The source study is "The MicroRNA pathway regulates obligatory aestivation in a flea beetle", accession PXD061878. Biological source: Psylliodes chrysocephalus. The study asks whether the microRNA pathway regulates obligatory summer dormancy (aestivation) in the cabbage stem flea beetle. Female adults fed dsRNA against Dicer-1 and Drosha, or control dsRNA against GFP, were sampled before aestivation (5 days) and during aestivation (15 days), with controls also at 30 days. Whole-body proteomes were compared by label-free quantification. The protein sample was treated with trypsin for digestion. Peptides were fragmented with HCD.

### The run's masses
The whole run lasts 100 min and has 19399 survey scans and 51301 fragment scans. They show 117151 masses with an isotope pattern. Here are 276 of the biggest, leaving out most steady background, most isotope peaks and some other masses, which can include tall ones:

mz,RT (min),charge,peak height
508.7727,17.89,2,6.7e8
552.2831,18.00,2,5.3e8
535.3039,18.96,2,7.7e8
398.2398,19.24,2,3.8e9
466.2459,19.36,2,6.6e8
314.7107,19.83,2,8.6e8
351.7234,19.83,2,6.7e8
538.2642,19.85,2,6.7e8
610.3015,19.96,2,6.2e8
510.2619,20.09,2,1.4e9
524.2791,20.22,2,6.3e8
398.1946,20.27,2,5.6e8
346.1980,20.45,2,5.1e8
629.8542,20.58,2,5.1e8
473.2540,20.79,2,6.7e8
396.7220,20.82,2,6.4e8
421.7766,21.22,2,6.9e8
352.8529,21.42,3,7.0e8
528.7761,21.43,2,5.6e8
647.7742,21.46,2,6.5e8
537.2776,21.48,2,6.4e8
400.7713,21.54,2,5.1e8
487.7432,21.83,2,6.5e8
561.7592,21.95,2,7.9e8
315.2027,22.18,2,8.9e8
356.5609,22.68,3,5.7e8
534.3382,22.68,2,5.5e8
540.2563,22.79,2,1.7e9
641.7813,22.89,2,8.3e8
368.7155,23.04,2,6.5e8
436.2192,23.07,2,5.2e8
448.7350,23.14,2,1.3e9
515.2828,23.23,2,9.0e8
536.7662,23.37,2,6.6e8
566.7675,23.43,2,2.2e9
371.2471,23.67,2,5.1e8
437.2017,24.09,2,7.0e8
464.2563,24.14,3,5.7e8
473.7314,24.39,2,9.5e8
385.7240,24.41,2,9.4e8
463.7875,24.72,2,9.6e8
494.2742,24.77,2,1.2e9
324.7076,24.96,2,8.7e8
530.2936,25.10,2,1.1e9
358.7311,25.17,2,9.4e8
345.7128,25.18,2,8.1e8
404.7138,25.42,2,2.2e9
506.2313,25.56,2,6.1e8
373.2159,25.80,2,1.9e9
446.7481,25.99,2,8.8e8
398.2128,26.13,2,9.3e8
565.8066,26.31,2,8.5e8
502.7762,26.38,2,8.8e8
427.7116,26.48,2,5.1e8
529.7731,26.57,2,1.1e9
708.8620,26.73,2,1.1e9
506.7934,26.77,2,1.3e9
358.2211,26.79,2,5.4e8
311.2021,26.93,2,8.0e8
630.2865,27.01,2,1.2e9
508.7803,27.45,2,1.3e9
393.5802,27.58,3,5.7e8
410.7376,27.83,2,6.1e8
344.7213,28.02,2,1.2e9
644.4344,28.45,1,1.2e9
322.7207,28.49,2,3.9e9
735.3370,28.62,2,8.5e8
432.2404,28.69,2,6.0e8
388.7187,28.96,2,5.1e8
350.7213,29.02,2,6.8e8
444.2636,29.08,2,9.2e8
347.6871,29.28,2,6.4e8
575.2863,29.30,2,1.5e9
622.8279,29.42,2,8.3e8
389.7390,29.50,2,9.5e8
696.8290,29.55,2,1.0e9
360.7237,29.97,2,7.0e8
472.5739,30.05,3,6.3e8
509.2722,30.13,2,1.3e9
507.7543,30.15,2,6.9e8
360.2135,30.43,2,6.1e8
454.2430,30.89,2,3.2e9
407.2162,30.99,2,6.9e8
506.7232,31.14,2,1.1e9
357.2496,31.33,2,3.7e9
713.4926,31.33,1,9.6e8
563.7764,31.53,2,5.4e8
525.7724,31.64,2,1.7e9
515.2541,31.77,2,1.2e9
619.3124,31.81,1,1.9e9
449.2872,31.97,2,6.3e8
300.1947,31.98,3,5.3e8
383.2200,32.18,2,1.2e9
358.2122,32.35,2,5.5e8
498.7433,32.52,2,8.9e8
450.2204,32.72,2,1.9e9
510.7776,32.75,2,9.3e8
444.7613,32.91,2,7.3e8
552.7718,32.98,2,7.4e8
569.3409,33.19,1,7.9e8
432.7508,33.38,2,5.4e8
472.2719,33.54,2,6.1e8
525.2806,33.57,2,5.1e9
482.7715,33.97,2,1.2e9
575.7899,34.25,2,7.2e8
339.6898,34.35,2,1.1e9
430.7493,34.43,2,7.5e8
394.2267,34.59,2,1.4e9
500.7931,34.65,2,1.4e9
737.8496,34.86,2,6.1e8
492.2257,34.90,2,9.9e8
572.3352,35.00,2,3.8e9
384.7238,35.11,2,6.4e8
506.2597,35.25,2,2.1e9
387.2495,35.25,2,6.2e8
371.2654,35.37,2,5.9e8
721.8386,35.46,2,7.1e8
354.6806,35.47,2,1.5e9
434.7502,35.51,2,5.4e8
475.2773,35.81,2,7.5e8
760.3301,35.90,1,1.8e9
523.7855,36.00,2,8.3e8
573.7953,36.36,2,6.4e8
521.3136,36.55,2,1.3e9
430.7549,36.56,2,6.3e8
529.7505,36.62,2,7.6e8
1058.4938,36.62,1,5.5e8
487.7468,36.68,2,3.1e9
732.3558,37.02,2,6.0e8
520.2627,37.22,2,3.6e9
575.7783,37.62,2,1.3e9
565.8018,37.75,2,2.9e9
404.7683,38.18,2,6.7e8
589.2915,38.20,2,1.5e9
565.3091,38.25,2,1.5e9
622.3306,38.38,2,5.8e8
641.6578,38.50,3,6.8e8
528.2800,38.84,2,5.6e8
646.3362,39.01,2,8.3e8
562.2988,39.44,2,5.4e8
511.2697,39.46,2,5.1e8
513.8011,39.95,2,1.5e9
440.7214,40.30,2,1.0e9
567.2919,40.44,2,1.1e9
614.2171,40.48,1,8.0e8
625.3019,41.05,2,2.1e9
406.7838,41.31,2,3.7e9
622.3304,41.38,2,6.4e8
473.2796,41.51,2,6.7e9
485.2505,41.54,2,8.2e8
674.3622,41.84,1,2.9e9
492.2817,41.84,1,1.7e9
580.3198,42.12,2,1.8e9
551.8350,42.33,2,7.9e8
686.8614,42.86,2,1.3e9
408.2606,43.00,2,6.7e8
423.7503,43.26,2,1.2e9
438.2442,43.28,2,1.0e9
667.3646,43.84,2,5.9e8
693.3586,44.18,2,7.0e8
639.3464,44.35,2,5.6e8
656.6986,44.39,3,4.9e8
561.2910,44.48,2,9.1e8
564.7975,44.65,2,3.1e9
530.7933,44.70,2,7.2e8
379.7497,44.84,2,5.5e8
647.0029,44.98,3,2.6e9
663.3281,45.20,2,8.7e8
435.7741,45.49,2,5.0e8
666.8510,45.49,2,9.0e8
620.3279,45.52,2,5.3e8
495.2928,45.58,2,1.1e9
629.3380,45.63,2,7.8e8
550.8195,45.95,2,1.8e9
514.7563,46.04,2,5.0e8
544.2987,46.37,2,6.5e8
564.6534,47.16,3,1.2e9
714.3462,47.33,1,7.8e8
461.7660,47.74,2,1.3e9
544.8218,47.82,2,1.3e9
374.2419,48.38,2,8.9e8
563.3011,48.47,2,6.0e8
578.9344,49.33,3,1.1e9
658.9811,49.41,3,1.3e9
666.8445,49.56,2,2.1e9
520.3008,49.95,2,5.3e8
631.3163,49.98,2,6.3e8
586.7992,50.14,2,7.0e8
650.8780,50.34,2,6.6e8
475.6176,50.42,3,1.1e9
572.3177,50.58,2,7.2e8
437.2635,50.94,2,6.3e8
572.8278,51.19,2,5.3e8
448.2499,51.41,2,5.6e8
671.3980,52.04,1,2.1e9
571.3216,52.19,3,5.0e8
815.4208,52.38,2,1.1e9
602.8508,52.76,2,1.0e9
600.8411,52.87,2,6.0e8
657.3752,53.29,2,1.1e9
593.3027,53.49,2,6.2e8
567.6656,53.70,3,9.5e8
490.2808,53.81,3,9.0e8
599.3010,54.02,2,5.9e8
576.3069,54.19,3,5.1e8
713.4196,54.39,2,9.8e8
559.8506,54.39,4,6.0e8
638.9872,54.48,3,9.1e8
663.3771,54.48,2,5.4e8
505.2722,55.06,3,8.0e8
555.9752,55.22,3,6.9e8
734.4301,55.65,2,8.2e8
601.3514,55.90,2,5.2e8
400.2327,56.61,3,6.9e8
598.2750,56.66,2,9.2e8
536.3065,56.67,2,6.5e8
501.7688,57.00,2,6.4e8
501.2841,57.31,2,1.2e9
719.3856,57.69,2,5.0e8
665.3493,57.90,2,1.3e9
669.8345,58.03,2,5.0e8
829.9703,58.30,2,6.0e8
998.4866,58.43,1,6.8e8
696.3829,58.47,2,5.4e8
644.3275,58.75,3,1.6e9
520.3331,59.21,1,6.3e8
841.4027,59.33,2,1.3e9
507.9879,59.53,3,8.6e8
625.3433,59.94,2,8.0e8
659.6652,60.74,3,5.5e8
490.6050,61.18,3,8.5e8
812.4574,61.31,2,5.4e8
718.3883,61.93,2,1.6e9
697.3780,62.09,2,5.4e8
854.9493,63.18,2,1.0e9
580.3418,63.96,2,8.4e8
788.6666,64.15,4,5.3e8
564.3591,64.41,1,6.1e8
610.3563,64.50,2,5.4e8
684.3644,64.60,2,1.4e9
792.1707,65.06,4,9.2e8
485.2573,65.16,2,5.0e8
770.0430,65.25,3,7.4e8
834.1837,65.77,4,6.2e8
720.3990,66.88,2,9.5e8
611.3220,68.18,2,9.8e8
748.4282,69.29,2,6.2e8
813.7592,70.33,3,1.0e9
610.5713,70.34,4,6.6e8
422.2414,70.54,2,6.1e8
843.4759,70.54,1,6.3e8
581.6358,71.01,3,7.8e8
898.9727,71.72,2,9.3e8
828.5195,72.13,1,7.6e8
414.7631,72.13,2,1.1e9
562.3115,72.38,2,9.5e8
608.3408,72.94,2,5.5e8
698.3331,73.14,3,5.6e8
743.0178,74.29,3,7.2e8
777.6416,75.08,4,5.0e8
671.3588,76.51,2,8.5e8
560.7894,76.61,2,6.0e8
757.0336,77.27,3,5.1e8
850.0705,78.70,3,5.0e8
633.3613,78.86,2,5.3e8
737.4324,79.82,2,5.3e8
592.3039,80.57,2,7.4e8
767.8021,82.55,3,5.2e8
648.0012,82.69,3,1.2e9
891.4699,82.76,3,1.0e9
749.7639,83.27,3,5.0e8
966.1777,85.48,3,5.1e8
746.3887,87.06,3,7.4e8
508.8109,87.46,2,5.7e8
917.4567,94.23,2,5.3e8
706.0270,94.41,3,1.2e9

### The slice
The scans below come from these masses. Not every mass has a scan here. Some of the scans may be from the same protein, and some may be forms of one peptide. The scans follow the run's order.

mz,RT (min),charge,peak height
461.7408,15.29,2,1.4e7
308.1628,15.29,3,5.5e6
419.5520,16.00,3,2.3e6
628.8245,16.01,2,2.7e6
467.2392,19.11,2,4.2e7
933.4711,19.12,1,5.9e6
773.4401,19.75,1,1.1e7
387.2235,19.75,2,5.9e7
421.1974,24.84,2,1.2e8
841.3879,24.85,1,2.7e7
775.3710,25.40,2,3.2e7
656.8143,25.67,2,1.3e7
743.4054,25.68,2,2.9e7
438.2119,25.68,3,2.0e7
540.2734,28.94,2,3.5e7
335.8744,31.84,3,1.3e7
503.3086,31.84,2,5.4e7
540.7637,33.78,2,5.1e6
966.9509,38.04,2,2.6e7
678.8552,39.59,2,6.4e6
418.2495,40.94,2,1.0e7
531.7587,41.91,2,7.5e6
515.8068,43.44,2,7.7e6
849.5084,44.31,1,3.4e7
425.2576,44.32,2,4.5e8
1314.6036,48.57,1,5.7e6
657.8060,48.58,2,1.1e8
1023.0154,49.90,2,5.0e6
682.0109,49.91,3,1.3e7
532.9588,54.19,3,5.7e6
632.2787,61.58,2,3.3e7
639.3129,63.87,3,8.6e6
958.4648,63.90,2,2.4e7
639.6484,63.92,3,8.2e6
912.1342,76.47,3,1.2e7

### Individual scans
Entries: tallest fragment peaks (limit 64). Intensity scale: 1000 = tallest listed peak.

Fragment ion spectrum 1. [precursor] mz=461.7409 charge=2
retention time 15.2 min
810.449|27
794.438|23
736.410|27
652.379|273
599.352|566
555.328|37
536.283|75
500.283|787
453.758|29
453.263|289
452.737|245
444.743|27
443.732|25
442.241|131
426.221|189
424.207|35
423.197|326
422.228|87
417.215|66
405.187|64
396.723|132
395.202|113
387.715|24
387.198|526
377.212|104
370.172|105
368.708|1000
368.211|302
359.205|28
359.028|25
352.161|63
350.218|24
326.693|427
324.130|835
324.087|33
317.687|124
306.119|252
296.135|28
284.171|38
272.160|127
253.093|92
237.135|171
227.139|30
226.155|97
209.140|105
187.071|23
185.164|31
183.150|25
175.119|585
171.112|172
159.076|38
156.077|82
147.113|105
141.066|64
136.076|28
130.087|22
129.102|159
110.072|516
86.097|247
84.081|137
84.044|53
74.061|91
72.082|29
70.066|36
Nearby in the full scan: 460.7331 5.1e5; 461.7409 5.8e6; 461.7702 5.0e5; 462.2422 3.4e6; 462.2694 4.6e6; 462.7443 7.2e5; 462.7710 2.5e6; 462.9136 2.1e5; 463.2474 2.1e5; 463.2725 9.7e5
Peptide call: ADHVIPDR [99%]
Source protein: glutamate dehydrogenase [NAD(P)(+)] (PSYICH_LOCUS13718, A0A9P0D849)
Matched peaks:
70.066  immonium P
72.082  immonium V
86.097  immonium L/I
110.072  immonium H
159.076  a2
175.119  y1
187.071  b2
209.140  int HV-CO
237.135  int HV
253.093  int DH
296.135  a3
306.119  b3-H2O
324.130  b3
350.218  int HVI
352.161  int DHV
368.708  y6++
370.172  y3-NH3
387.198  y3
395.202  a4
405.187  b4-H2O
417.215  y7-H2O++
423.197  b4
426.221  y7++
452.737  p-H2O++
500.283  y4
536.283  b5
599.352  y5
736.410  y6

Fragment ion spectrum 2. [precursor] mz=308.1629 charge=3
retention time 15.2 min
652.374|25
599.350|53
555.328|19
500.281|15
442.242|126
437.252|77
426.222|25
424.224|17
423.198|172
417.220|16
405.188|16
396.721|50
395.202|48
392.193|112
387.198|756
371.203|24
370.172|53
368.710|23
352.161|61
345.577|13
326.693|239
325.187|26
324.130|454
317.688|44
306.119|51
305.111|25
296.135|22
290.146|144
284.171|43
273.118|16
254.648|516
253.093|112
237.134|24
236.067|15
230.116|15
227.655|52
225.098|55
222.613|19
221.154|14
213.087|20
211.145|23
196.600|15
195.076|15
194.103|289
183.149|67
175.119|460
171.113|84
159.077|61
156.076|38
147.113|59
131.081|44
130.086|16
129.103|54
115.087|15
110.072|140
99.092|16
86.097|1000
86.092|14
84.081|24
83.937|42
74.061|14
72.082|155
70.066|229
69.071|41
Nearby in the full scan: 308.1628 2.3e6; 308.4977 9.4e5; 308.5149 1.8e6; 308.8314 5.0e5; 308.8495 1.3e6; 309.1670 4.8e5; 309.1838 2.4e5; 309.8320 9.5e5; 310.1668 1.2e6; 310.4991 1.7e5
The same neutral mass as scan 1, at another charge and at about the same time. Shared peaks include that scan's b3, b4, y1, y3, y4, y5, y6++ and y7++.
Peptide call: ADHVIPDR [99%]
Source protein: glutamate dehydrogenase [NAD(P)(+)] (PSYICH_LOCUS13718, A0A9P0D849)
Matched peaks:
70.066  immonium P
72.082  immonium V
86.097  immonium L/I
110.072  immonium H
159.077  a2
175.119  y1
183.149  int IP-CO
194.103  y3++
211.145  int IP
213.087  int PD
225.098  int DH-CO
237.134  int HV
253.093  int DH
273.118  y2-NH3
290.146  y2
296.135  a3
306.119  b3-H2O
324.130  b3
352.161  int DHV
368.710  y6++
370.172  y3-NH3
387.198  y3
395.202  a4
405.188  b4-H2O
417.220  y7-H2O++
423.198  b4
426.222  y7++
500.281  y4
599.350  y5

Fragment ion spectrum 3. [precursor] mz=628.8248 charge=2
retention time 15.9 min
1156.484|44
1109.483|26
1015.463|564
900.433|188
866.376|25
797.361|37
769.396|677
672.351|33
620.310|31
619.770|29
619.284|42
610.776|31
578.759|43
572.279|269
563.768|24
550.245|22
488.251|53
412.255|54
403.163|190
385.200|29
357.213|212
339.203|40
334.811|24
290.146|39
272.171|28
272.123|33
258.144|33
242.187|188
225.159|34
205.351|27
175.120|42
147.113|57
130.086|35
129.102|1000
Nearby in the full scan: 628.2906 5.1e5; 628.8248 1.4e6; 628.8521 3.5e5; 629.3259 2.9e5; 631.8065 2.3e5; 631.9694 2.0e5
Peptide call: LKDMPTNANPR [99%]
Source protein: glutamate dehydrogenase [NAD(P)(+)] (PSYICH_LOCUS13718, A0A9P0D849)
Matched peaks:
175.120  y1
225.159  b2-NH3
242.187  b2
272.171  y2
339.203  b3-H2O
357.213  b3
385.200  y7++
488.251  b4
563.768  y10-NH3++
572.279  y10++
620.310  p-NH3++
672.351  y6
769.396  y7
900.433  y8
1015.463  y9

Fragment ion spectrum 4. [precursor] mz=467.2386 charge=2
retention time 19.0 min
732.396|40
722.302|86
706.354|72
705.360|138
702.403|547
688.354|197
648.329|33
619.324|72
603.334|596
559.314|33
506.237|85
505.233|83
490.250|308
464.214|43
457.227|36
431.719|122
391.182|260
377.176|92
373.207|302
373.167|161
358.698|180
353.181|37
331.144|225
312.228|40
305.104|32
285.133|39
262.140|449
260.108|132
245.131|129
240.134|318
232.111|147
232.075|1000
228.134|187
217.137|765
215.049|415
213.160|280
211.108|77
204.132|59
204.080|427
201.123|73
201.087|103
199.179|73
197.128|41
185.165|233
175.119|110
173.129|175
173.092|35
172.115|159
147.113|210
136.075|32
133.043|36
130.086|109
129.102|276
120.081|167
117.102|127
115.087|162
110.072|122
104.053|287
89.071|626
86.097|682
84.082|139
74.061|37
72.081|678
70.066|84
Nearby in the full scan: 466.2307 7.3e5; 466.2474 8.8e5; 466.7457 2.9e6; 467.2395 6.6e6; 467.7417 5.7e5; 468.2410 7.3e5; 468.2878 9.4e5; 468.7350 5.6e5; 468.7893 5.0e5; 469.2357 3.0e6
Peptide call: AC(cam)VLVEDK [99%]
Source protein: glutamate dehydrogenase [NAD(P)(+)] (PSYICH_LOCUS13718, A0A9P0D849)
Matched peaks:
72.081  immonium V
84.082  immonium K-NH3
86.097  immonium L/I
129.102  y1-H2O
130.086  y1-NH3
133.043  immonium C(cam)
147.113  y1
185.165  int VL-CO
204.080  a2
213.160  int VL
232.075  b2
232.111  int C(cam)V-CO
260.108  int C(cam)V
262.140  y2
312.228  int VLV
331.144  b3
391.182  y3
431.719  y7++
457.227  int LVED
490.250  y4
603.334  y5
702.403  y6

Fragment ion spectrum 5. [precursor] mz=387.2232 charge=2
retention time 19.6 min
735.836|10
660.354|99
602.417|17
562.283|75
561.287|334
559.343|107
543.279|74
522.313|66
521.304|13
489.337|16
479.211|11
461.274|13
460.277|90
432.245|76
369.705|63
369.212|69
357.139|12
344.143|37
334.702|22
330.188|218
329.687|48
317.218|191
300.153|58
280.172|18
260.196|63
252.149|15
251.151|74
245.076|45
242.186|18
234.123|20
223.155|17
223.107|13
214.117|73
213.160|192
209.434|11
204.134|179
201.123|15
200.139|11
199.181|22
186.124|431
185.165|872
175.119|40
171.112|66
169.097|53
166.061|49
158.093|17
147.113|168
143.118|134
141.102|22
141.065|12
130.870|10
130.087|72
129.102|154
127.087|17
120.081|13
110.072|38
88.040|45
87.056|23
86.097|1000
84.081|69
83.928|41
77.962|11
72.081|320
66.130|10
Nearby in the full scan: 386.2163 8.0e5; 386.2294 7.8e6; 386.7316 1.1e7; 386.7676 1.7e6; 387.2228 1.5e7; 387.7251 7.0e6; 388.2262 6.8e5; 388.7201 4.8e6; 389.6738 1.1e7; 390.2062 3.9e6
Peptide call: LVEDLGK [99%]
Source protein: glutamate dehydrogenase [NAD(P)(+)] (PSYICH_LOCUS13718, A0A9P0D849)
Matched peaks:
72.081  immonium V
84.081  immonium K-NH3
86.097  immonium L/I
88.040  immonium D
129.102  y1-H2O
130.087  y1-NH3
143.118  int LG-CO
147.113  y1
171.112  int LG
185.165  a2
186.124  y2-H2O
204.134  y2
213.160  b2
245.076  int ED
317.218  y3
344.143  int VED
432.245  y4
543.279  y5-H2O
561.287  y5
660.354  y6

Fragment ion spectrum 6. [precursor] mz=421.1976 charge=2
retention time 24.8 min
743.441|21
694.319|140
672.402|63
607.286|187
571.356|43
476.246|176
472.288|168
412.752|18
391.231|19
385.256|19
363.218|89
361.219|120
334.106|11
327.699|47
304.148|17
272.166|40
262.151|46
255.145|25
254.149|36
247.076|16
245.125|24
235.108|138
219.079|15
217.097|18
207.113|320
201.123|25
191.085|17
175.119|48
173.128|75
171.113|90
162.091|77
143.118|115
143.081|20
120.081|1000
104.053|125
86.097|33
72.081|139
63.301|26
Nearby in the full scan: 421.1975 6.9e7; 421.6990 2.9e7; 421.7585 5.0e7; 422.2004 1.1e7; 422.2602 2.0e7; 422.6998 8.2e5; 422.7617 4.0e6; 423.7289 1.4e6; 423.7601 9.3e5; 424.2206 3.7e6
Peptide call: FSMDVSR [99%]
Source protein: glutamate dehydrogenase [NAD(P)(+)] (PSYICH_LOCUS13718, A0A9P0D849)
Matched peaks:
72.081  immonium V
104.053  immonium M
120.081  immonium F
175.119  y1
191.085  int SM-CO
207.113  a2
217.097  b2-H2O
219.079  int SM
235.108  b2
245.125  y2-NH3
247.076  int MD
262.151  y2
304.148  y5++
334.106  int SMD
361.219  y3
476.246  y4
607.286  y5
694.319  y6

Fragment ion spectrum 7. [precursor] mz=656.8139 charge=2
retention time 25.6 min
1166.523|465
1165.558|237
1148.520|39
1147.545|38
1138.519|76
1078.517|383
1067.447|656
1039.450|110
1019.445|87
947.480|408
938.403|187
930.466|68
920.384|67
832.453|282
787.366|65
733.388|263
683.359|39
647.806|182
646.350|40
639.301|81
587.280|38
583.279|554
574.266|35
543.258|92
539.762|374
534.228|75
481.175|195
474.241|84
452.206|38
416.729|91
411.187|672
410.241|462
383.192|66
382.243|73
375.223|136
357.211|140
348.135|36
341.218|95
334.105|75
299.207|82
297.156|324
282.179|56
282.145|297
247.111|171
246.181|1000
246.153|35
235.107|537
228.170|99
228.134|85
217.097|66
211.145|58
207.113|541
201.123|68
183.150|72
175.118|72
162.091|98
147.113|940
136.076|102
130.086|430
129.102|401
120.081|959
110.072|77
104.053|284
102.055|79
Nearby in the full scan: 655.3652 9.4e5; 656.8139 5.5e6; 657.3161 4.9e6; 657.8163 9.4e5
Compared with scan 6, this peptide measures about 471.23 Da heavier. Shared peaks include scan 6's b2. Shifted by that mass: scan 6's y1 to 646.350 (y5 here), y2 to 733.388 (y6 here), y3 to 832.453 (y7 here), y4 to 947.480 (y8 here), y5 to 1078.517 (y9 here).
Peptide call: FSMDVSRDEVK [99%]
Source protein: glutamate dehydrogenase [NAD(P)(+)] (PSYICH_LOCUS13718, A0A9P0D849)
Matched peaks:
102.055  immonium E
104.053  immonium M
120.081  immonium F
129.102  y1-H2O
130.086  y1-NH3
147.113  y1
207.113  a2
217.097  b2-H2O
228.170  y2-H2O
235.107  b2
246.181  y2
334.105  int SMD
348.135  b3-H2O
357.211  y3-H2O
375.223  y3
416.729  y7++
474.241  y8++
481.175  b4
534.228  b9++
539.762  y9++
583.279  y10++
646.350  y5
647.806  p-H2O++
733.388  y6
832.453  y7
920.384  b8-H2O
938.403  b8
947.480  y8
1039.450  a9
1067.447  b9
1078.517  y9
1138.519  a10
1147.545  y10-H2O
1165.558  y10
1166.523  b10

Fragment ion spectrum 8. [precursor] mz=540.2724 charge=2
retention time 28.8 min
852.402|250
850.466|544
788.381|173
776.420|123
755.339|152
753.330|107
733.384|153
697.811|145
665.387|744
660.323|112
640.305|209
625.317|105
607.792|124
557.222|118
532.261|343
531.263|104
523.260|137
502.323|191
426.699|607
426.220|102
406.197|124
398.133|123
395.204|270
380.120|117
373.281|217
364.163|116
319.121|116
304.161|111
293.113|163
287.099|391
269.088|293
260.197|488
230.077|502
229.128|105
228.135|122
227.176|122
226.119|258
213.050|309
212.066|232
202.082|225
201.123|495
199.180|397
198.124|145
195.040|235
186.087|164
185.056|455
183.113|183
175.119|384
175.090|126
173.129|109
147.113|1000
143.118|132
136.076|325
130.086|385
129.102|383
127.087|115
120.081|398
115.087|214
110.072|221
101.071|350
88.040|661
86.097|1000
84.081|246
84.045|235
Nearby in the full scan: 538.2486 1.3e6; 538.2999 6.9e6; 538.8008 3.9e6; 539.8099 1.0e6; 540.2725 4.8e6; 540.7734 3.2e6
Peptide call: DNGQYEIIK [99%]
Source protein: glutamate dehydrogenase [NAD(P)(+)] (PSYICH_LOCUS13718, A0A9P0D849)
Matched peaks:
84.045  immonium E-H2O
84.081  immonium K-NH3
86.097  immonium L/I
88.040  a1
101.071  immonium Q
129.102  y1-H2O
130.086  y1-NH3
136.076  immonium Y
147.113  y1
186.087  int GQ
199.180  int II-CO
202.082  a2
212.066  b2-H2O
213.050  b2-NH3
227.176  int II
230.077  b2
260.197  y2
269.088  b3-H2O
287.099  b3
293.113  int YE
373.281  y3
398.133  b4-NH3
406.197  int YEI
502.323  y4
531.263  p-H2O++
665.387  y5
776.420  y6-NH3
850.466  y7

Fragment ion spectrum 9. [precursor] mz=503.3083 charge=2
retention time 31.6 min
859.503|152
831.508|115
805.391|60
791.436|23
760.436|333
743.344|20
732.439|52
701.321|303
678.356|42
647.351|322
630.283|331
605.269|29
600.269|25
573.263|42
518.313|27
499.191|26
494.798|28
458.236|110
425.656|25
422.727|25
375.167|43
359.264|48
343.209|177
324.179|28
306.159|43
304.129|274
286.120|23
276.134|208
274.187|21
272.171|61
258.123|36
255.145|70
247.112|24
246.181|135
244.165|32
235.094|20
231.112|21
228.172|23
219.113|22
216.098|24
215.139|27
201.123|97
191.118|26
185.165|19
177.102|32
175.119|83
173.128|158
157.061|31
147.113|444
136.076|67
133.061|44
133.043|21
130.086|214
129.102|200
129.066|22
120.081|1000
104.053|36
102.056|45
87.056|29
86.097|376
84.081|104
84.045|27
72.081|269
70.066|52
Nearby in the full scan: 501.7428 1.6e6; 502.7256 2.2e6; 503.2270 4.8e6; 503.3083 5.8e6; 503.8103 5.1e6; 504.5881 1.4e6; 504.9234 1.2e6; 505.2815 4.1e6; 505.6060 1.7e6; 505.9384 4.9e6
Peptide call: RFTLELVK [95%]
Source protein: glutamate dehydrogenase [NAD(P)(+)] (PSYICH_LOCUS13718, A0A9P0D849)
Matched peaks:
72.081  immonium V
84.045  immonium E-H2O
84.081  immonium K-NH3
86.097  immonium L/I
102.056  immonium E
120.081  immonium F
129.102  y1-H2O
130.086  y1-NH3
147.113  y1
215.139  int TL
228.172  y2-H2O
246.181  y2
324.179  b5++
343.209  y6-NH3++
359.264  y3
494.798  p-NH3++
518.313  b4
647.351  b5
732.439  a6
760.436  b6
831.508  a7
859.503  b7

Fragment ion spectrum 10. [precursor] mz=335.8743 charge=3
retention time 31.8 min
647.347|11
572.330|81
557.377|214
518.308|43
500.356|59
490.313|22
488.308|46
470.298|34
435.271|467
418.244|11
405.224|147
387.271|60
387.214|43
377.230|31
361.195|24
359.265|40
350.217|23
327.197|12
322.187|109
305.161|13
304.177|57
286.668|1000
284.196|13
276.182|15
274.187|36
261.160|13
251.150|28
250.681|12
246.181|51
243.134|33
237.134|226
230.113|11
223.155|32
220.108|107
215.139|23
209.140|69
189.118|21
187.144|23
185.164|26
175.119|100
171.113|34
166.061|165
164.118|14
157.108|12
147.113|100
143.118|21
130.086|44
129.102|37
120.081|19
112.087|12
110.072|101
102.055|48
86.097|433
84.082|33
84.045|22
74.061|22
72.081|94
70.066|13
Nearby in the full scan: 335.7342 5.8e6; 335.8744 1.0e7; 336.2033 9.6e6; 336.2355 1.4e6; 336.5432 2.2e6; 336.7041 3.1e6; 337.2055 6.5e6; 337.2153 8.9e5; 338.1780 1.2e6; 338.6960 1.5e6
The same neutral mass as scan 9, at another charge and at about the same time. Shared peaks include scan 9's b4, b5, y1, y2 and y3.
Peptide call: RFTLELVK [99%]
Source protein: glutamate dehydrogenase [NAD(P)(+)] (PSYICH_LOCUS13718, A0A9P0D849)
Matched peaks:
72.081  immonium V
74.061  y1++
84.045  immonium E-H2O
84.082  immonium K-NH3
86.097  immonium L/I
102.055  immonium E
112.087  immonium R-NH3
120.081  immonium F
129.102  y1-H2O
130.086  y1-NH3
147.113  y1
246.181  y2
276.182  a2
304.177  b2
359.265  y3
377.230  a3
387.214  b3-H2O
405.224  b3
470.298  y4-H2O
488.308  y4
490.313  a4
518.308  b4
647.347  b5

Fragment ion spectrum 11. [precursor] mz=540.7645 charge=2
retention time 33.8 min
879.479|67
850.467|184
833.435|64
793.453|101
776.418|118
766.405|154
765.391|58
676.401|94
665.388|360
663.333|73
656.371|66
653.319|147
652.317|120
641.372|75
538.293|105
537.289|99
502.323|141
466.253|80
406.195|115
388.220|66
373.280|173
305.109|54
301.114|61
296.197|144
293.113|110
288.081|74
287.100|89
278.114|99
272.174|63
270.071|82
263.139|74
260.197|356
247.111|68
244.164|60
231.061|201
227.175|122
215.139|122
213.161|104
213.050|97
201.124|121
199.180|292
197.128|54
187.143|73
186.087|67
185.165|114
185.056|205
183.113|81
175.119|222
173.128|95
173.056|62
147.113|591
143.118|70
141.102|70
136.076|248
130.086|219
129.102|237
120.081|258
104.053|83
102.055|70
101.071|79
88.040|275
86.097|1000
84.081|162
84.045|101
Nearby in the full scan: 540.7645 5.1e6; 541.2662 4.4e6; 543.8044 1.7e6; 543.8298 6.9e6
Against scan 8, this peptide measures about 0.98 Da heavier. Recurring here: that scan's y1, y2, y3, y4, y5 and y7. Moved by the same mass: scan 8's b2 to 231.061, b3 to 288.081.
Peptide call: DN(deam)GQYEIIK [95%]
Source protein: glutamate dehydrogenase [NAD(P)(+)] (PSYICH_LOCUS13718, A0A9P0D849)
Matched peaks:
84.045  immonium E-H2O
84.081  immonium K-NH3
86.097  immonium L/I
88.040  a1
101.071  immonium Q
102.055  immonium E
129.102  y1-H2O
130.086  y1-NH3
136.076  immonium Y
147.113  y1
173.056  int N(deam)G
186.087  int GQ
199.180  int II-CO
213.050  b2-H2O
227.175  int II
231.061  b2
260.197  y2
270.071  b3-H2O
288.081  b3
293.113  int YE
301.114  int N(deam)GQ
373.280  y3
388.220  y6-H2O++
406.195  int YEI
502.323  y4
665.388  y5
776.418  y6-NH3
793.453  y6
833.435  y7-NH3
850.467  y7

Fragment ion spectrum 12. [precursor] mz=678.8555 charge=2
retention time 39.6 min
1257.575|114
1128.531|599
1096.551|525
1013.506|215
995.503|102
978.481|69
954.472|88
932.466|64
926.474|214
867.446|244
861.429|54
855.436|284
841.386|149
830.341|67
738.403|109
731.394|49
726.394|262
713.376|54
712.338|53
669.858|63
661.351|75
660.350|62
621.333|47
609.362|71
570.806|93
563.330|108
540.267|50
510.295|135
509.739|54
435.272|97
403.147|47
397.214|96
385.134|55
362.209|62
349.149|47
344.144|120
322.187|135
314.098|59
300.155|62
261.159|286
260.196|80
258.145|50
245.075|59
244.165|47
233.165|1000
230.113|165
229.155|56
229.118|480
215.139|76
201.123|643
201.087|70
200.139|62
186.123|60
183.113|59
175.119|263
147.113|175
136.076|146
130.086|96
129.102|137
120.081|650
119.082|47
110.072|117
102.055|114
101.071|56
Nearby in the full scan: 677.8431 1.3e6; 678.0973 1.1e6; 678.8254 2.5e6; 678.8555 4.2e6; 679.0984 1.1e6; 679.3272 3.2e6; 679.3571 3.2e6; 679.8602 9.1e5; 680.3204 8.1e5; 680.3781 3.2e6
Peptide call: FITQEEVSYIK [99%]
Source protein: Major facilitator superfamily (MFS) profile domain-containing protein (PSYICH_LOCUS10131, A0A9P0D0V8)
Matched peaks:
101.071  immonium Q
102.055  immonium E
120.081  immonium F
129.102  y1-H2O
130.086  y1-NH3
136.076  immonium Y
147.113  y1
233.165  a2
260.196  y2
261.159  b2
362.209  b3
510.295  y4
540.267  y9-NH3++
609.362  y5
669.858  p-H2O++
738.403  y6
867.446  y7
978.481  y8-NH3
995.503  y8
1096.551  y9
Probably co-isolated: VEDSAEYQIFR (2+, m/z 678.82): y1 175.119, b2 229.118, y2 322.187, b3 344.144, y3 435.272, y4 563.330, y5 726.394, y6 855.436, y7 926.474, y8 1013.506, y9 1128.531, y10 1257.575

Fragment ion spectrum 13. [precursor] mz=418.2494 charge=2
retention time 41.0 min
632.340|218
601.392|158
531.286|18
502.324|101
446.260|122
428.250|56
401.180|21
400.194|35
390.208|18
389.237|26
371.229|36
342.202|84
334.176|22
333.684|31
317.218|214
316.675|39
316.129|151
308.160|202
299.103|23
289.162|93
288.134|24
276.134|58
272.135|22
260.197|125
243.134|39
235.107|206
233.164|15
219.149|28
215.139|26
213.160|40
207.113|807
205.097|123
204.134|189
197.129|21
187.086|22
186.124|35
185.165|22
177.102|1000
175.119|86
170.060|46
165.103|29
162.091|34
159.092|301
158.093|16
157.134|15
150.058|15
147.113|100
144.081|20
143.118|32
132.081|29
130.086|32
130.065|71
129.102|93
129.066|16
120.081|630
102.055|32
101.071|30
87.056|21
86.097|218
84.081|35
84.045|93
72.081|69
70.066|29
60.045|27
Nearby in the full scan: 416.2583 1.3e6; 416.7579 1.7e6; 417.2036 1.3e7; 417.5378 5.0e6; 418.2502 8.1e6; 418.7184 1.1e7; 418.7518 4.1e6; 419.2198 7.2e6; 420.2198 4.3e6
Peptide call: SFVLEIK [99%]
Source protein: RWD domain-containing protein (PSYICH_LOCUS5079, A0A9P0GC89)
Matched peaks:
60.045  a1
72.081  immonium V
84.045  immonium E-H2O
84.081  immonium K-NH3
86.097  immonium L/I
102.055  immonium E
120.081  immonium F
129.102  y1-H2O
130.086  y1-NH3
147.113  y1
207.113  a2
235.107  b2
260.197  y2
334.176  b3
342.202  int VLE
371.229  y3-H2O
389.237  y3
502.324  y4
601.392  y5

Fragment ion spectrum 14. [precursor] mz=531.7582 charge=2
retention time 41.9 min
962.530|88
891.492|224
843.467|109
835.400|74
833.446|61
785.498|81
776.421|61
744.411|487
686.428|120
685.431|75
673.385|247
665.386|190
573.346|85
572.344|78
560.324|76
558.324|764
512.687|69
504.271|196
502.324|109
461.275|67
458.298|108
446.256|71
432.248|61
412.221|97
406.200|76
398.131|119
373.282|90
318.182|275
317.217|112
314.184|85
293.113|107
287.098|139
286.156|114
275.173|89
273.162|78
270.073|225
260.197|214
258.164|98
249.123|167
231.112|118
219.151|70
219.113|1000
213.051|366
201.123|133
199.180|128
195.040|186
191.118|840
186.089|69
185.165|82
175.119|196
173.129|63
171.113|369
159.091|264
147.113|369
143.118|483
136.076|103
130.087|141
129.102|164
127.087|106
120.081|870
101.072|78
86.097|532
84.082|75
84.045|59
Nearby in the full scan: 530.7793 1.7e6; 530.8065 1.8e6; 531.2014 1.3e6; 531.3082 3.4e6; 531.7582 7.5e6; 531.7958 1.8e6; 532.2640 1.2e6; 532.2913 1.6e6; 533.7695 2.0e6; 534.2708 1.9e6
Relative to scan 8, this peptide measures about 17.03 Da lighter. The peaks in common include scan 8's y1, y2, y3, y4 and y5. Shifted by that mass: that scan's b2 to 213.051, b3 to 270.073.
Peptide call: DN(-nh3)GQYEIIK [50%] or DNGQ(-nh3)YEIIK [20%] or anything else [30%]
The doubt is over which residue is modified.
Source protein: glutamate dehydrogenase [NAD(P)(+)] (PSYICH_LOCUS13718, A0A9P0D849), if the peptide is right
Matched peaks, assuming the first:
84.045  immonium E-H2O
84.082  immonium K-NH3
86.097  immonium L/I
101.072  immonium Q
129.102  y1-H2O
130.087  y1-NH3
136.076  immonium Y
147.113  y1
195.040  b2-H2O
213.051  b2
260.197  y2
270.073  b3
373.282  y3
398.131  b4
406.200  int YEI
502.324  y4
665.386  y5
776.421  y6-NH3
833.446  y7-NH3

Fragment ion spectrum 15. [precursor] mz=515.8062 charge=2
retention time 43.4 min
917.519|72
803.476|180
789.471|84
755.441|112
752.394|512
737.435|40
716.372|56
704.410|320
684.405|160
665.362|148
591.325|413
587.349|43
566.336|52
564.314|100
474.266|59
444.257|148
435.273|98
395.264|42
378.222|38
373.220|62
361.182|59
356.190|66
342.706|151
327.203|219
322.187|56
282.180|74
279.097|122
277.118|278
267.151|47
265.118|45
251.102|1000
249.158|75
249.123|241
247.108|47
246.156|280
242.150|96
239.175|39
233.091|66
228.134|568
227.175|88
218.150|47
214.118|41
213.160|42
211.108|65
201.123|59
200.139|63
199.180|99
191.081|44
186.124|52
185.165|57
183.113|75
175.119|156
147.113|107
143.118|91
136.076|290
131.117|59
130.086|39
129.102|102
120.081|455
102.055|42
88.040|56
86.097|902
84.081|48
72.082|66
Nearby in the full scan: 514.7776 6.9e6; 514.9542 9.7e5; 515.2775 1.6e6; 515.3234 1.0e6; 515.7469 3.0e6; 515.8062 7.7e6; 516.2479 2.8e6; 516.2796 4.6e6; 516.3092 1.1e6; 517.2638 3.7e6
Peptide call: INVLFAPTR [99%]
Source protein: Charged multivesicular body protein 7 (PSYICH_LOCUS9583, A0A9P0D2T3)
Matched peaks:
72.082  immonium V
86.097  immonium L/I
120.081  immonium F
175.119  y1
185.165  int VL-CO
200.139  a2
211.108  b2-NH3
213.160  int VL
214.118  y4-NH3++
228.134  b2
327.203  b3
356.190  y3-NH3
373.220  y3
444.257  y4
591.325  y5
704.410  y6
737.435  b7-H2O
755.441  b7
803.476  y7
917.519  y8

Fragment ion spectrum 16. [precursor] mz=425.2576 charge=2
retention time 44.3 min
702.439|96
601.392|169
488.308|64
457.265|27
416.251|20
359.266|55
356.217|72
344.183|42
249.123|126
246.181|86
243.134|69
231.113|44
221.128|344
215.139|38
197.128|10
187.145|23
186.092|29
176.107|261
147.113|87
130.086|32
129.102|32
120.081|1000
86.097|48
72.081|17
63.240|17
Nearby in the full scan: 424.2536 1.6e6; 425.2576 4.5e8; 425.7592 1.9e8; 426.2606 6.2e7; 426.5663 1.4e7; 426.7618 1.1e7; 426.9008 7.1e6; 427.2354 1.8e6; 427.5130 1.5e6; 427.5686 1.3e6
Against scan 10, the neutral mass is about 156.10 Da lighter. Shared peaks include that scan's y1, y2, y3 and y4. Shifted by that mass: scan 10's b3 to 249.123 (b2 here).
Peptide call: FTLELVK [99%]
Source protein: glutamate dehydrogenase [NAD(P)(+)] (PSYICH_LOCUS13718, A0A9P0D849)
Matched peaks:
72.081  immonium V
86.097  immonium L/I
120.081  immonium F
129.102  y1-H2O
130.086  y1-NH3
147.113  y1
187.145  int TL-CO
197.128  int TL-H2O
215.139  int TL
221.128  a2
231.113  b2-H2O
243.134  int LE
246.181  y2
249.123  b2
344.183  int TLE
356.217  int LEL
359.266  y3
416.251  p-H2O++
457.265  int TLEL
488.308  y4
601.392  y5
702.439  y6

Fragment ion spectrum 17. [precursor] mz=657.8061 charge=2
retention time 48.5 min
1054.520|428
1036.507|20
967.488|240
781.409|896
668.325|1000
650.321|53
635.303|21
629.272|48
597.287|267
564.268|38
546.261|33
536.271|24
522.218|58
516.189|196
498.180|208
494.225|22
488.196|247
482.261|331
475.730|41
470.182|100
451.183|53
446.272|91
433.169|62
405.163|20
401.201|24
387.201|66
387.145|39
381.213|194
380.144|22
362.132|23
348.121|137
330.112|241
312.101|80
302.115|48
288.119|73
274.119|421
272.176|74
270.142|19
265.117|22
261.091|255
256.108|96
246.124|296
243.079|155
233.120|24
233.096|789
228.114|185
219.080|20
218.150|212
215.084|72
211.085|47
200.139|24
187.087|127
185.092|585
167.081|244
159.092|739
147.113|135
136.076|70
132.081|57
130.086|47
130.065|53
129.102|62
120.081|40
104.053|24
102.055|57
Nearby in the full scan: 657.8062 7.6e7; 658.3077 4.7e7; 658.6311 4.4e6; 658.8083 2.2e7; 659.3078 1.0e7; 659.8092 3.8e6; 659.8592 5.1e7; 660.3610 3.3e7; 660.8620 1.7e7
Peptide call: EMSWLADTYAK [99%]
Source protein: glutamate dehydrogenase [NAD(P)(+)] (PSYICH_LOCUS13718, A0A9P0D849)
Matched peaks:
102.055  a1
104.053  immonium M
129.102  y1-H2O
130.086  y1-NH3
136.076  immonium Y
147.113  y1
159.092  immonium W
200.139  y2-H2O
218.150  y2
219.080  int MS
233.096  a2
243.079  b2-H2O
246.124  int SW-CO
256.108  int SW-H2O
261.091  b2
265.117  int TY
274.119  int SW
288.119  int ADT
330.112  b3-H2O
348.121  b3
362.132  int DTY-H2O
380.144  int DTY
381.213  y3
387.201  int SWL
401.201  int LADT
451.183  int ADTY
475.730  y8-NH3++
482.261  y4
516.189  b4-H2O
597.287  y5
629.272  b5-H2O
668.325  y6
781.409  y7
967.488  y8
1036.507  y9-H2O
1054.520  y9

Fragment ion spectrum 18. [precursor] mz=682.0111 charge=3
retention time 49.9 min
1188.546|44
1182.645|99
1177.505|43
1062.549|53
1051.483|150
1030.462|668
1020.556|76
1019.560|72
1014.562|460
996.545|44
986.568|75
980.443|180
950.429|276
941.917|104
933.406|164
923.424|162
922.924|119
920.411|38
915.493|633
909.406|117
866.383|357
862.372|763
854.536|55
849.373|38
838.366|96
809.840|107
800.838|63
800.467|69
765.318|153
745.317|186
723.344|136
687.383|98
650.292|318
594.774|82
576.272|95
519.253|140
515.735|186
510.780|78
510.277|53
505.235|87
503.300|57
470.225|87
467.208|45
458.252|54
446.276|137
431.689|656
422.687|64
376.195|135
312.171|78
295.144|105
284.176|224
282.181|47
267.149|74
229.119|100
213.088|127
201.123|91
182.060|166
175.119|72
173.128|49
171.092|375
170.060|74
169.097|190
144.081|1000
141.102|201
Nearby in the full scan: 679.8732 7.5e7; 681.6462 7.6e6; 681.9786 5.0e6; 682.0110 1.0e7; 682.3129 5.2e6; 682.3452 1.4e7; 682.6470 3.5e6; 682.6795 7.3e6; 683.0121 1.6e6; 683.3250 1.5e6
Peptide call: KGFIGPSIDVPAPDMGTGER [99%]
Source protein: glutamate dehydrogenase [NAD(P)(+)] (PSYICH_LOCUS13718, A0A9P0D849)
Matched peaks:
169.097  b2-NH3
173.128  int SI-CO
175.119  y1
201.123  int SI
213.088  int PD
229.119  int ID
422.687  y8-H2O++
431.689  y8++
446.276  b4
458.252  b9++
467.208  y9++
503.300  b5
515.735  y10++
519.253  y5
650.292  y6
687.383  b7
765.318  y7
800.467  b8
862.372  y8
915.493  b9
933.406  y9
986.568  a10
996.545  b10-H2O
1014.562  b10
1030.462  y10
1182.645  b12

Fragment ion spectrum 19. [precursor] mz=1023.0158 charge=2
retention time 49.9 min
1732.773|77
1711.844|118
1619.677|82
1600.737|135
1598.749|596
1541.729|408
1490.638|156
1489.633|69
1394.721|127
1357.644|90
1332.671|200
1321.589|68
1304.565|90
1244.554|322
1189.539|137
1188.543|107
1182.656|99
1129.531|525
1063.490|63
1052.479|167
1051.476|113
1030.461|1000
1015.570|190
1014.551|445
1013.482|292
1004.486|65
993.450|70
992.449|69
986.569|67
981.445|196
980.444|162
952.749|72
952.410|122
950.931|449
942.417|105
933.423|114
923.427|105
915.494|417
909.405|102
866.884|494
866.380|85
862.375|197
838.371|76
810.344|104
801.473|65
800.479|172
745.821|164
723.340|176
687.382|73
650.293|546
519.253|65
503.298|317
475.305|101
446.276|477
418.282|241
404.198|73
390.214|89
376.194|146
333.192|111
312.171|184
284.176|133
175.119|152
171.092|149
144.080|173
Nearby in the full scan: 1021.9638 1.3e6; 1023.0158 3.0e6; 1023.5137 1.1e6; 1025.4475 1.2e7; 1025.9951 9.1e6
Peptide call: KGFIGPSIDVPAPDMGTGER selected as M+1 [99%]
Source protein: glutamate dehydrogenase [NAD(P)(+)] (PSYICH_LOCUS13718, A0A9P0D849)
Matched peaks:
175.119  y1
333.192  b3
418.282  a4
446.276  b4
475.305  a5
503.298  b5
519.253  y5
650.293  y6
687.382  b7
862.375  y8
915.494  b9
933.423  y9
986.569  a10
1014.551  b10
1030.461  y10
1129.531  y11
1182.656  b12
1244.554  y12
1357.644  y13
1394.721  b14
1541.729  y15
1598.749  y16
1711.844  y17

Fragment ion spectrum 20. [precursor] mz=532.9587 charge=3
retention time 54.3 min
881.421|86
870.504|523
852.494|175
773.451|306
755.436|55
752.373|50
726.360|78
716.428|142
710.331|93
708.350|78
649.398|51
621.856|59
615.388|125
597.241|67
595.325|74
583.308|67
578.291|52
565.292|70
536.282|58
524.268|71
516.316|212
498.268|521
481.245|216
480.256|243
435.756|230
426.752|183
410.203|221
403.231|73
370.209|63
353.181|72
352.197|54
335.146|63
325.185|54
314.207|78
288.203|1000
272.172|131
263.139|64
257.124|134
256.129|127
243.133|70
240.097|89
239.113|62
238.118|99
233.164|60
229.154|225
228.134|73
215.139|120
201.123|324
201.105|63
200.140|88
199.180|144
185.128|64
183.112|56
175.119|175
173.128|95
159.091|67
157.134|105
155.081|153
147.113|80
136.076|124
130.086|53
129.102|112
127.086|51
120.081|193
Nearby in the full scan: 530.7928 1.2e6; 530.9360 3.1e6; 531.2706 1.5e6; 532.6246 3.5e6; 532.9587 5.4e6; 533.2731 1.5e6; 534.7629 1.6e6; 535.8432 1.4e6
Peptide call: no peptide assigned

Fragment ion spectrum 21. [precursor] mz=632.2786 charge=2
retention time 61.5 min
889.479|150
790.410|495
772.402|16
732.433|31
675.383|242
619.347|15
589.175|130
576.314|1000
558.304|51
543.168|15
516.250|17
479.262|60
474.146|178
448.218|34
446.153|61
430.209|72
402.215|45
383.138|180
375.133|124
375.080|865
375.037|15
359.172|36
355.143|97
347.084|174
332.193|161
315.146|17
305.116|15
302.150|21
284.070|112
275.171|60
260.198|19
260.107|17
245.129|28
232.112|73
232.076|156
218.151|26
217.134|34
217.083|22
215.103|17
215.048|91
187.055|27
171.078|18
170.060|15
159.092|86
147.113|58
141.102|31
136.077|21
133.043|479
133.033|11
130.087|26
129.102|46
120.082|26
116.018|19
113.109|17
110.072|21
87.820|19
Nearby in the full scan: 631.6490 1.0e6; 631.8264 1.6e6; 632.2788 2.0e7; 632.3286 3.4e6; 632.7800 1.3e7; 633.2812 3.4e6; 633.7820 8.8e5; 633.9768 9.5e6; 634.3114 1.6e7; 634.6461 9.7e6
Peptide call: C(pyrocam)AC(cam)VDVPFGGAK [75%] or anything else [25%]
Source protein: glutamate dehydrogenase [NAD(P)(+)] (PSYICH_LOCUS13718, A0A9P0D849), if the peptide is right
Matched peaks:
116.018  a1
120.082  immonium F
129.102  y1-H2O
130.087  y1-NH3
133.043  immonium C(cam)
147.113  y1
187.055  a2
215.048  b2
215.103  int VD
217.134  int PF-CO
218.151  y2
232.076  int AC(cam)
232.112  int C(cam)V-CO
245.129  int PF
260.107  int C(cam)V
275.171  y3
302.150  int PFG
332.193  y4
347.084  a3
359.172  int PFGG
375.080  b3
375.133  int C(cam)VD
430.209  int PFGGA
446.153  a4
474.146  b4
479.262  y5
516.250  y10-H2O++
576.314  y6
589.175  b5
675.383  y7
772.402  y8-H2O
790.410  y8
889.479  y9

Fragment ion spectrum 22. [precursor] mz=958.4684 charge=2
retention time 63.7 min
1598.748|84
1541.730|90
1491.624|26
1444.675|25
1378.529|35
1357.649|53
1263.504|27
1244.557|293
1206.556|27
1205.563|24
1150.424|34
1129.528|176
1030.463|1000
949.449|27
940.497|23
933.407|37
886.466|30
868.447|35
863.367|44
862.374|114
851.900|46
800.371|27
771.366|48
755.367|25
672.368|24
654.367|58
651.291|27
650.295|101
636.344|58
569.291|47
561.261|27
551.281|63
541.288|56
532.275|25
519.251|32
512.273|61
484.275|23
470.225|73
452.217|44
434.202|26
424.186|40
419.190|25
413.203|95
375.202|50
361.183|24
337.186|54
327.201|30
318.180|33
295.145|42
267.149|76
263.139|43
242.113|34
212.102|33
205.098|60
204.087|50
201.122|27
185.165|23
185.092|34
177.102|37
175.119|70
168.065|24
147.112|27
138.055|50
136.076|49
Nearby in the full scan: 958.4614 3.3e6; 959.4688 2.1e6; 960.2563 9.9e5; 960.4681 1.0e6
Against scan 18, the neutral mass is about 128.09 Da lighter. The peaks in common include scan 18's y1, y5, y6, y8, y9 and y10. Shifted by that mass: that scan's b4 to 318.180 (b3 here), b5 to 375.202 (b4 here), b8 to 672.368 (b7 here), b10 to 886.466 (b9 here).
Peptide call: GFIGPSIDVPAPDMGTGER [99%]
Source protein: glutamate dehydrogenase [NAD(P)(+)] (PSYICH_LOCUS13718, A0A9P0D849)
Matched peaks:
175.119  y1
177.102  a2
185.092  int PS
201.122  int SI
205.098  b2
242.113  int GPS
318.180  b3
361.183  y3
375.202  b4
413.203  int PSID
512.273  int PSIDV
519.251  y5
650.295  y6
654.367  b7-H2O
672.368  b7
771.366  y15++
862.374  y8
886.466  b9
933.407  y9
1030.463  y10
1129.528  y11
1244.557  y12
1357.649  y13
1444.675  y14
1541.730  y15
1598.748  y16

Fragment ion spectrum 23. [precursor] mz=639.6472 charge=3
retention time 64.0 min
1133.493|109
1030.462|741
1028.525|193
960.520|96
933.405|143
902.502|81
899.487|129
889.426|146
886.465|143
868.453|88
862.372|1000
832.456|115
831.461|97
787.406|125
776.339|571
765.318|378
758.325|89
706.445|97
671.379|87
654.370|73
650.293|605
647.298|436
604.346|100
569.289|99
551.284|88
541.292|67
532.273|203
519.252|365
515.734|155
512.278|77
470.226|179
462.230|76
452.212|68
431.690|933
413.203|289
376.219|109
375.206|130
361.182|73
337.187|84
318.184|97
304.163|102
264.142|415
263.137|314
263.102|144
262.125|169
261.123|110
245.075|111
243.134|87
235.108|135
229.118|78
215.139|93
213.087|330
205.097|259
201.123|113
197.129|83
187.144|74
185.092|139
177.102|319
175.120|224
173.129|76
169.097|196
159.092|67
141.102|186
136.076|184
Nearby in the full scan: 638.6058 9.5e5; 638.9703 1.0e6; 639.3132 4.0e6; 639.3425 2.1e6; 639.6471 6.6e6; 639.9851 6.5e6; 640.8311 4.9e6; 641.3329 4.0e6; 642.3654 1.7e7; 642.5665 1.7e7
Peptide call: GFIGPSIDVPAPDMGTGER selected as M+1 [99%]
Source protein: glutamate dehydrogenase [NAD(P)(+)] (PSYICH_LOCUS13718, A0A9P0D849)
Matched peaks:
141.102  int PA-CO
169.097  int PA
173.129  int SI-CO
175.120  y1
177.102  a2
185.092  int PS
197.129  int VP
201.123  int SI
205.097  b2
213.087  int PD
229.118  int ID
304.163  y2
318.184  b3
361.182  y3
375.206  b4
413.203  int PSID
431.690  y8++
462.230  y4
515.734  y10++
519.252  y5
650.293  y6
765.318  y7
787.406  b8
862.372  y8
868.453  b9-H2O
886.465  b9
933.405  y9
1030.462  y10

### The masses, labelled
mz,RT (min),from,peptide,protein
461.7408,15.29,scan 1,ADHVIPDR,glutamate dehydrogenase [NAD(P)(+)] (A0A9P0D849)
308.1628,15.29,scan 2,ADHVIPDR,glutamate dehydrogenase [NAD(P)(+)] (A0A9P0D849)
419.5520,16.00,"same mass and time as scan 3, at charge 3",LKDMPTNANPR,glutamate dehydrogenase [NAD(P)(+)] (A0A9P0D849)
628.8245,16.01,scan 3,LKDMPTNANPR,glutamate dehydrogenase [NAD(P)(+)] (A0A9P0D849)
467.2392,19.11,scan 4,AC(cam)VLVEDK,glutamate dehydrogenase [NAD(P)(+)] (A0A9P0D849)
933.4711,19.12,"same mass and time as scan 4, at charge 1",AC(cam)VLVEDK,glutamate dehydrogenase [NAD(P)(+)] (A0A9P0D849)
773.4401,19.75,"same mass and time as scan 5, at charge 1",LVEDLGK,glutamate dehydrogenase [NAD(P)(+)] (A0A9P0D849)
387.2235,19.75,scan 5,LVEDLGK,glutamate dehydrogenase [NAD(P)(+)] (A0A9P0D849)
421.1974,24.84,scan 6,FSMDVSR,glutamate dehydrogenase [NAD(P)(+)] (A0A9P0D849)
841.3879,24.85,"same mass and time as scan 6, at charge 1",FSMDVSR,glutamate dehydrogenase [NAD(P)(+)] (A0A9P0D849)
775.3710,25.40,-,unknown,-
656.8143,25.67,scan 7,FSMDVSRDEVK,glutamate dehydrogenase [NAD(P)(+)] (A0A9P0D849)
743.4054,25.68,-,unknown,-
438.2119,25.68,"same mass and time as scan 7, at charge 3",FSMDVSRDEVK,glutamate dehydrogenase [NAD(P)(+)] (A0A9P0D849)
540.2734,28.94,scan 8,DNGQYEIIK,glutamate dehydrogenase [NAD(P)(+)] (A0A9P0D849)
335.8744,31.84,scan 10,RFTLELVK,glutamate dehydrogenase [NAD(P)(+)] (A0A9P0D849)
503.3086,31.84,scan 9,RFTLELVK,glutamate dehydrogenase [NAD(P)(+)] (A0A9P0D849)
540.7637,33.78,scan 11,DN(deam)GQYEIIK,glutamate dehydrogenase [NAD(P)(+)] (A0A9P0D849)
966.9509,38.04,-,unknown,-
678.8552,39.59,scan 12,FITQEEVSYIK,Major facilitator superfamily (MFS) profile domain-containing protein (A0A9P0D0V8)
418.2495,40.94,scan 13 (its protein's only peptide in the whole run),SFVLEIK,RWD domain-containing protein (A0A9P0GC89) (rests on one peptide)
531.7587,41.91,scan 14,DN(-nh3)GQYEIIK (uncertain),"glutamate dehydrogenase [NAD(P)(+)] (A0A9P0D849), if the peptide is right"
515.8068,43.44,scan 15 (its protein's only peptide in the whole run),INVLFAPTR,Charged multivesicular body protein 7 (A0A9P0D2T3) (rests on one peptide)
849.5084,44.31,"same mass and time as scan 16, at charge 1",FTLELVK,glutamate dehydrogenase [NAD(P)(+)] (A0A9P0D849)
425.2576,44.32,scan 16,FTLELVK,glutamate dehydrogenase [NAD(P)(+)] (A0A9P0D849)
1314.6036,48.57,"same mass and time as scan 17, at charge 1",EMSWLADTYAK,glutamate dehydrogenase [NAD(P)(+)] (A0A9P0D849)
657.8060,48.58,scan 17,EMSWLADTYAK,glutamate dehydrogenase [NAD(P)(+)] (A0A9P0D849)
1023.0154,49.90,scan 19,KGFIGPSIDVPAPDMGTGER selected as M+1,glutamate dehydrogenase [NAD(P)(+)] (A0A9P0D849)
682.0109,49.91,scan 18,KGFIGPSIDVPAPDMGTGER,glutamate dehydrogenase [NAD(P)(+)] (A0A9P0D849)
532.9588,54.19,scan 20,unknown,-
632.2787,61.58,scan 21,C(pyrocam)AC(cam)VDVPFGGAK (uncertain),"glutamate dehydrogenase [NAD(P)(+)] (A0A9P0D849), if the peptide is right"
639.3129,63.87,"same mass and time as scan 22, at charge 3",GFIGPSIDVPAPDMGTGER,glutamate dehydrogenase [NAD(P)(+)] (A0A9P0D849)
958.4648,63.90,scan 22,GFIGPSIDVPAPDMGTGER,glutamate dehydrogenase [NAD(P)(+)] (A0A9P0D849)
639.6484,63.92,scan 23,GFIGPSIDVPAPDMGTGER selected as M+1,glutamate dehydrogenase [NAD(P)(+)] (A0A9P0D849)
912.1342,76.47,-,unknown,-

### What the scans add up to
- Scans 1, 2, 3, 4, 5, 6, 7, 8, 9, 10, 11, 16, 17, 18, 19, 22 and 23: 12 peptides of glutamate dehydrogenase [NAD(P)(+)] (PSYICH_LOCUS13718, A0A9P0D849). These scans cover residues 40-58, 70-84, 122-130, 149-159 and 201-239 of its 553 residues. Scans 14 and 21 may belong here too.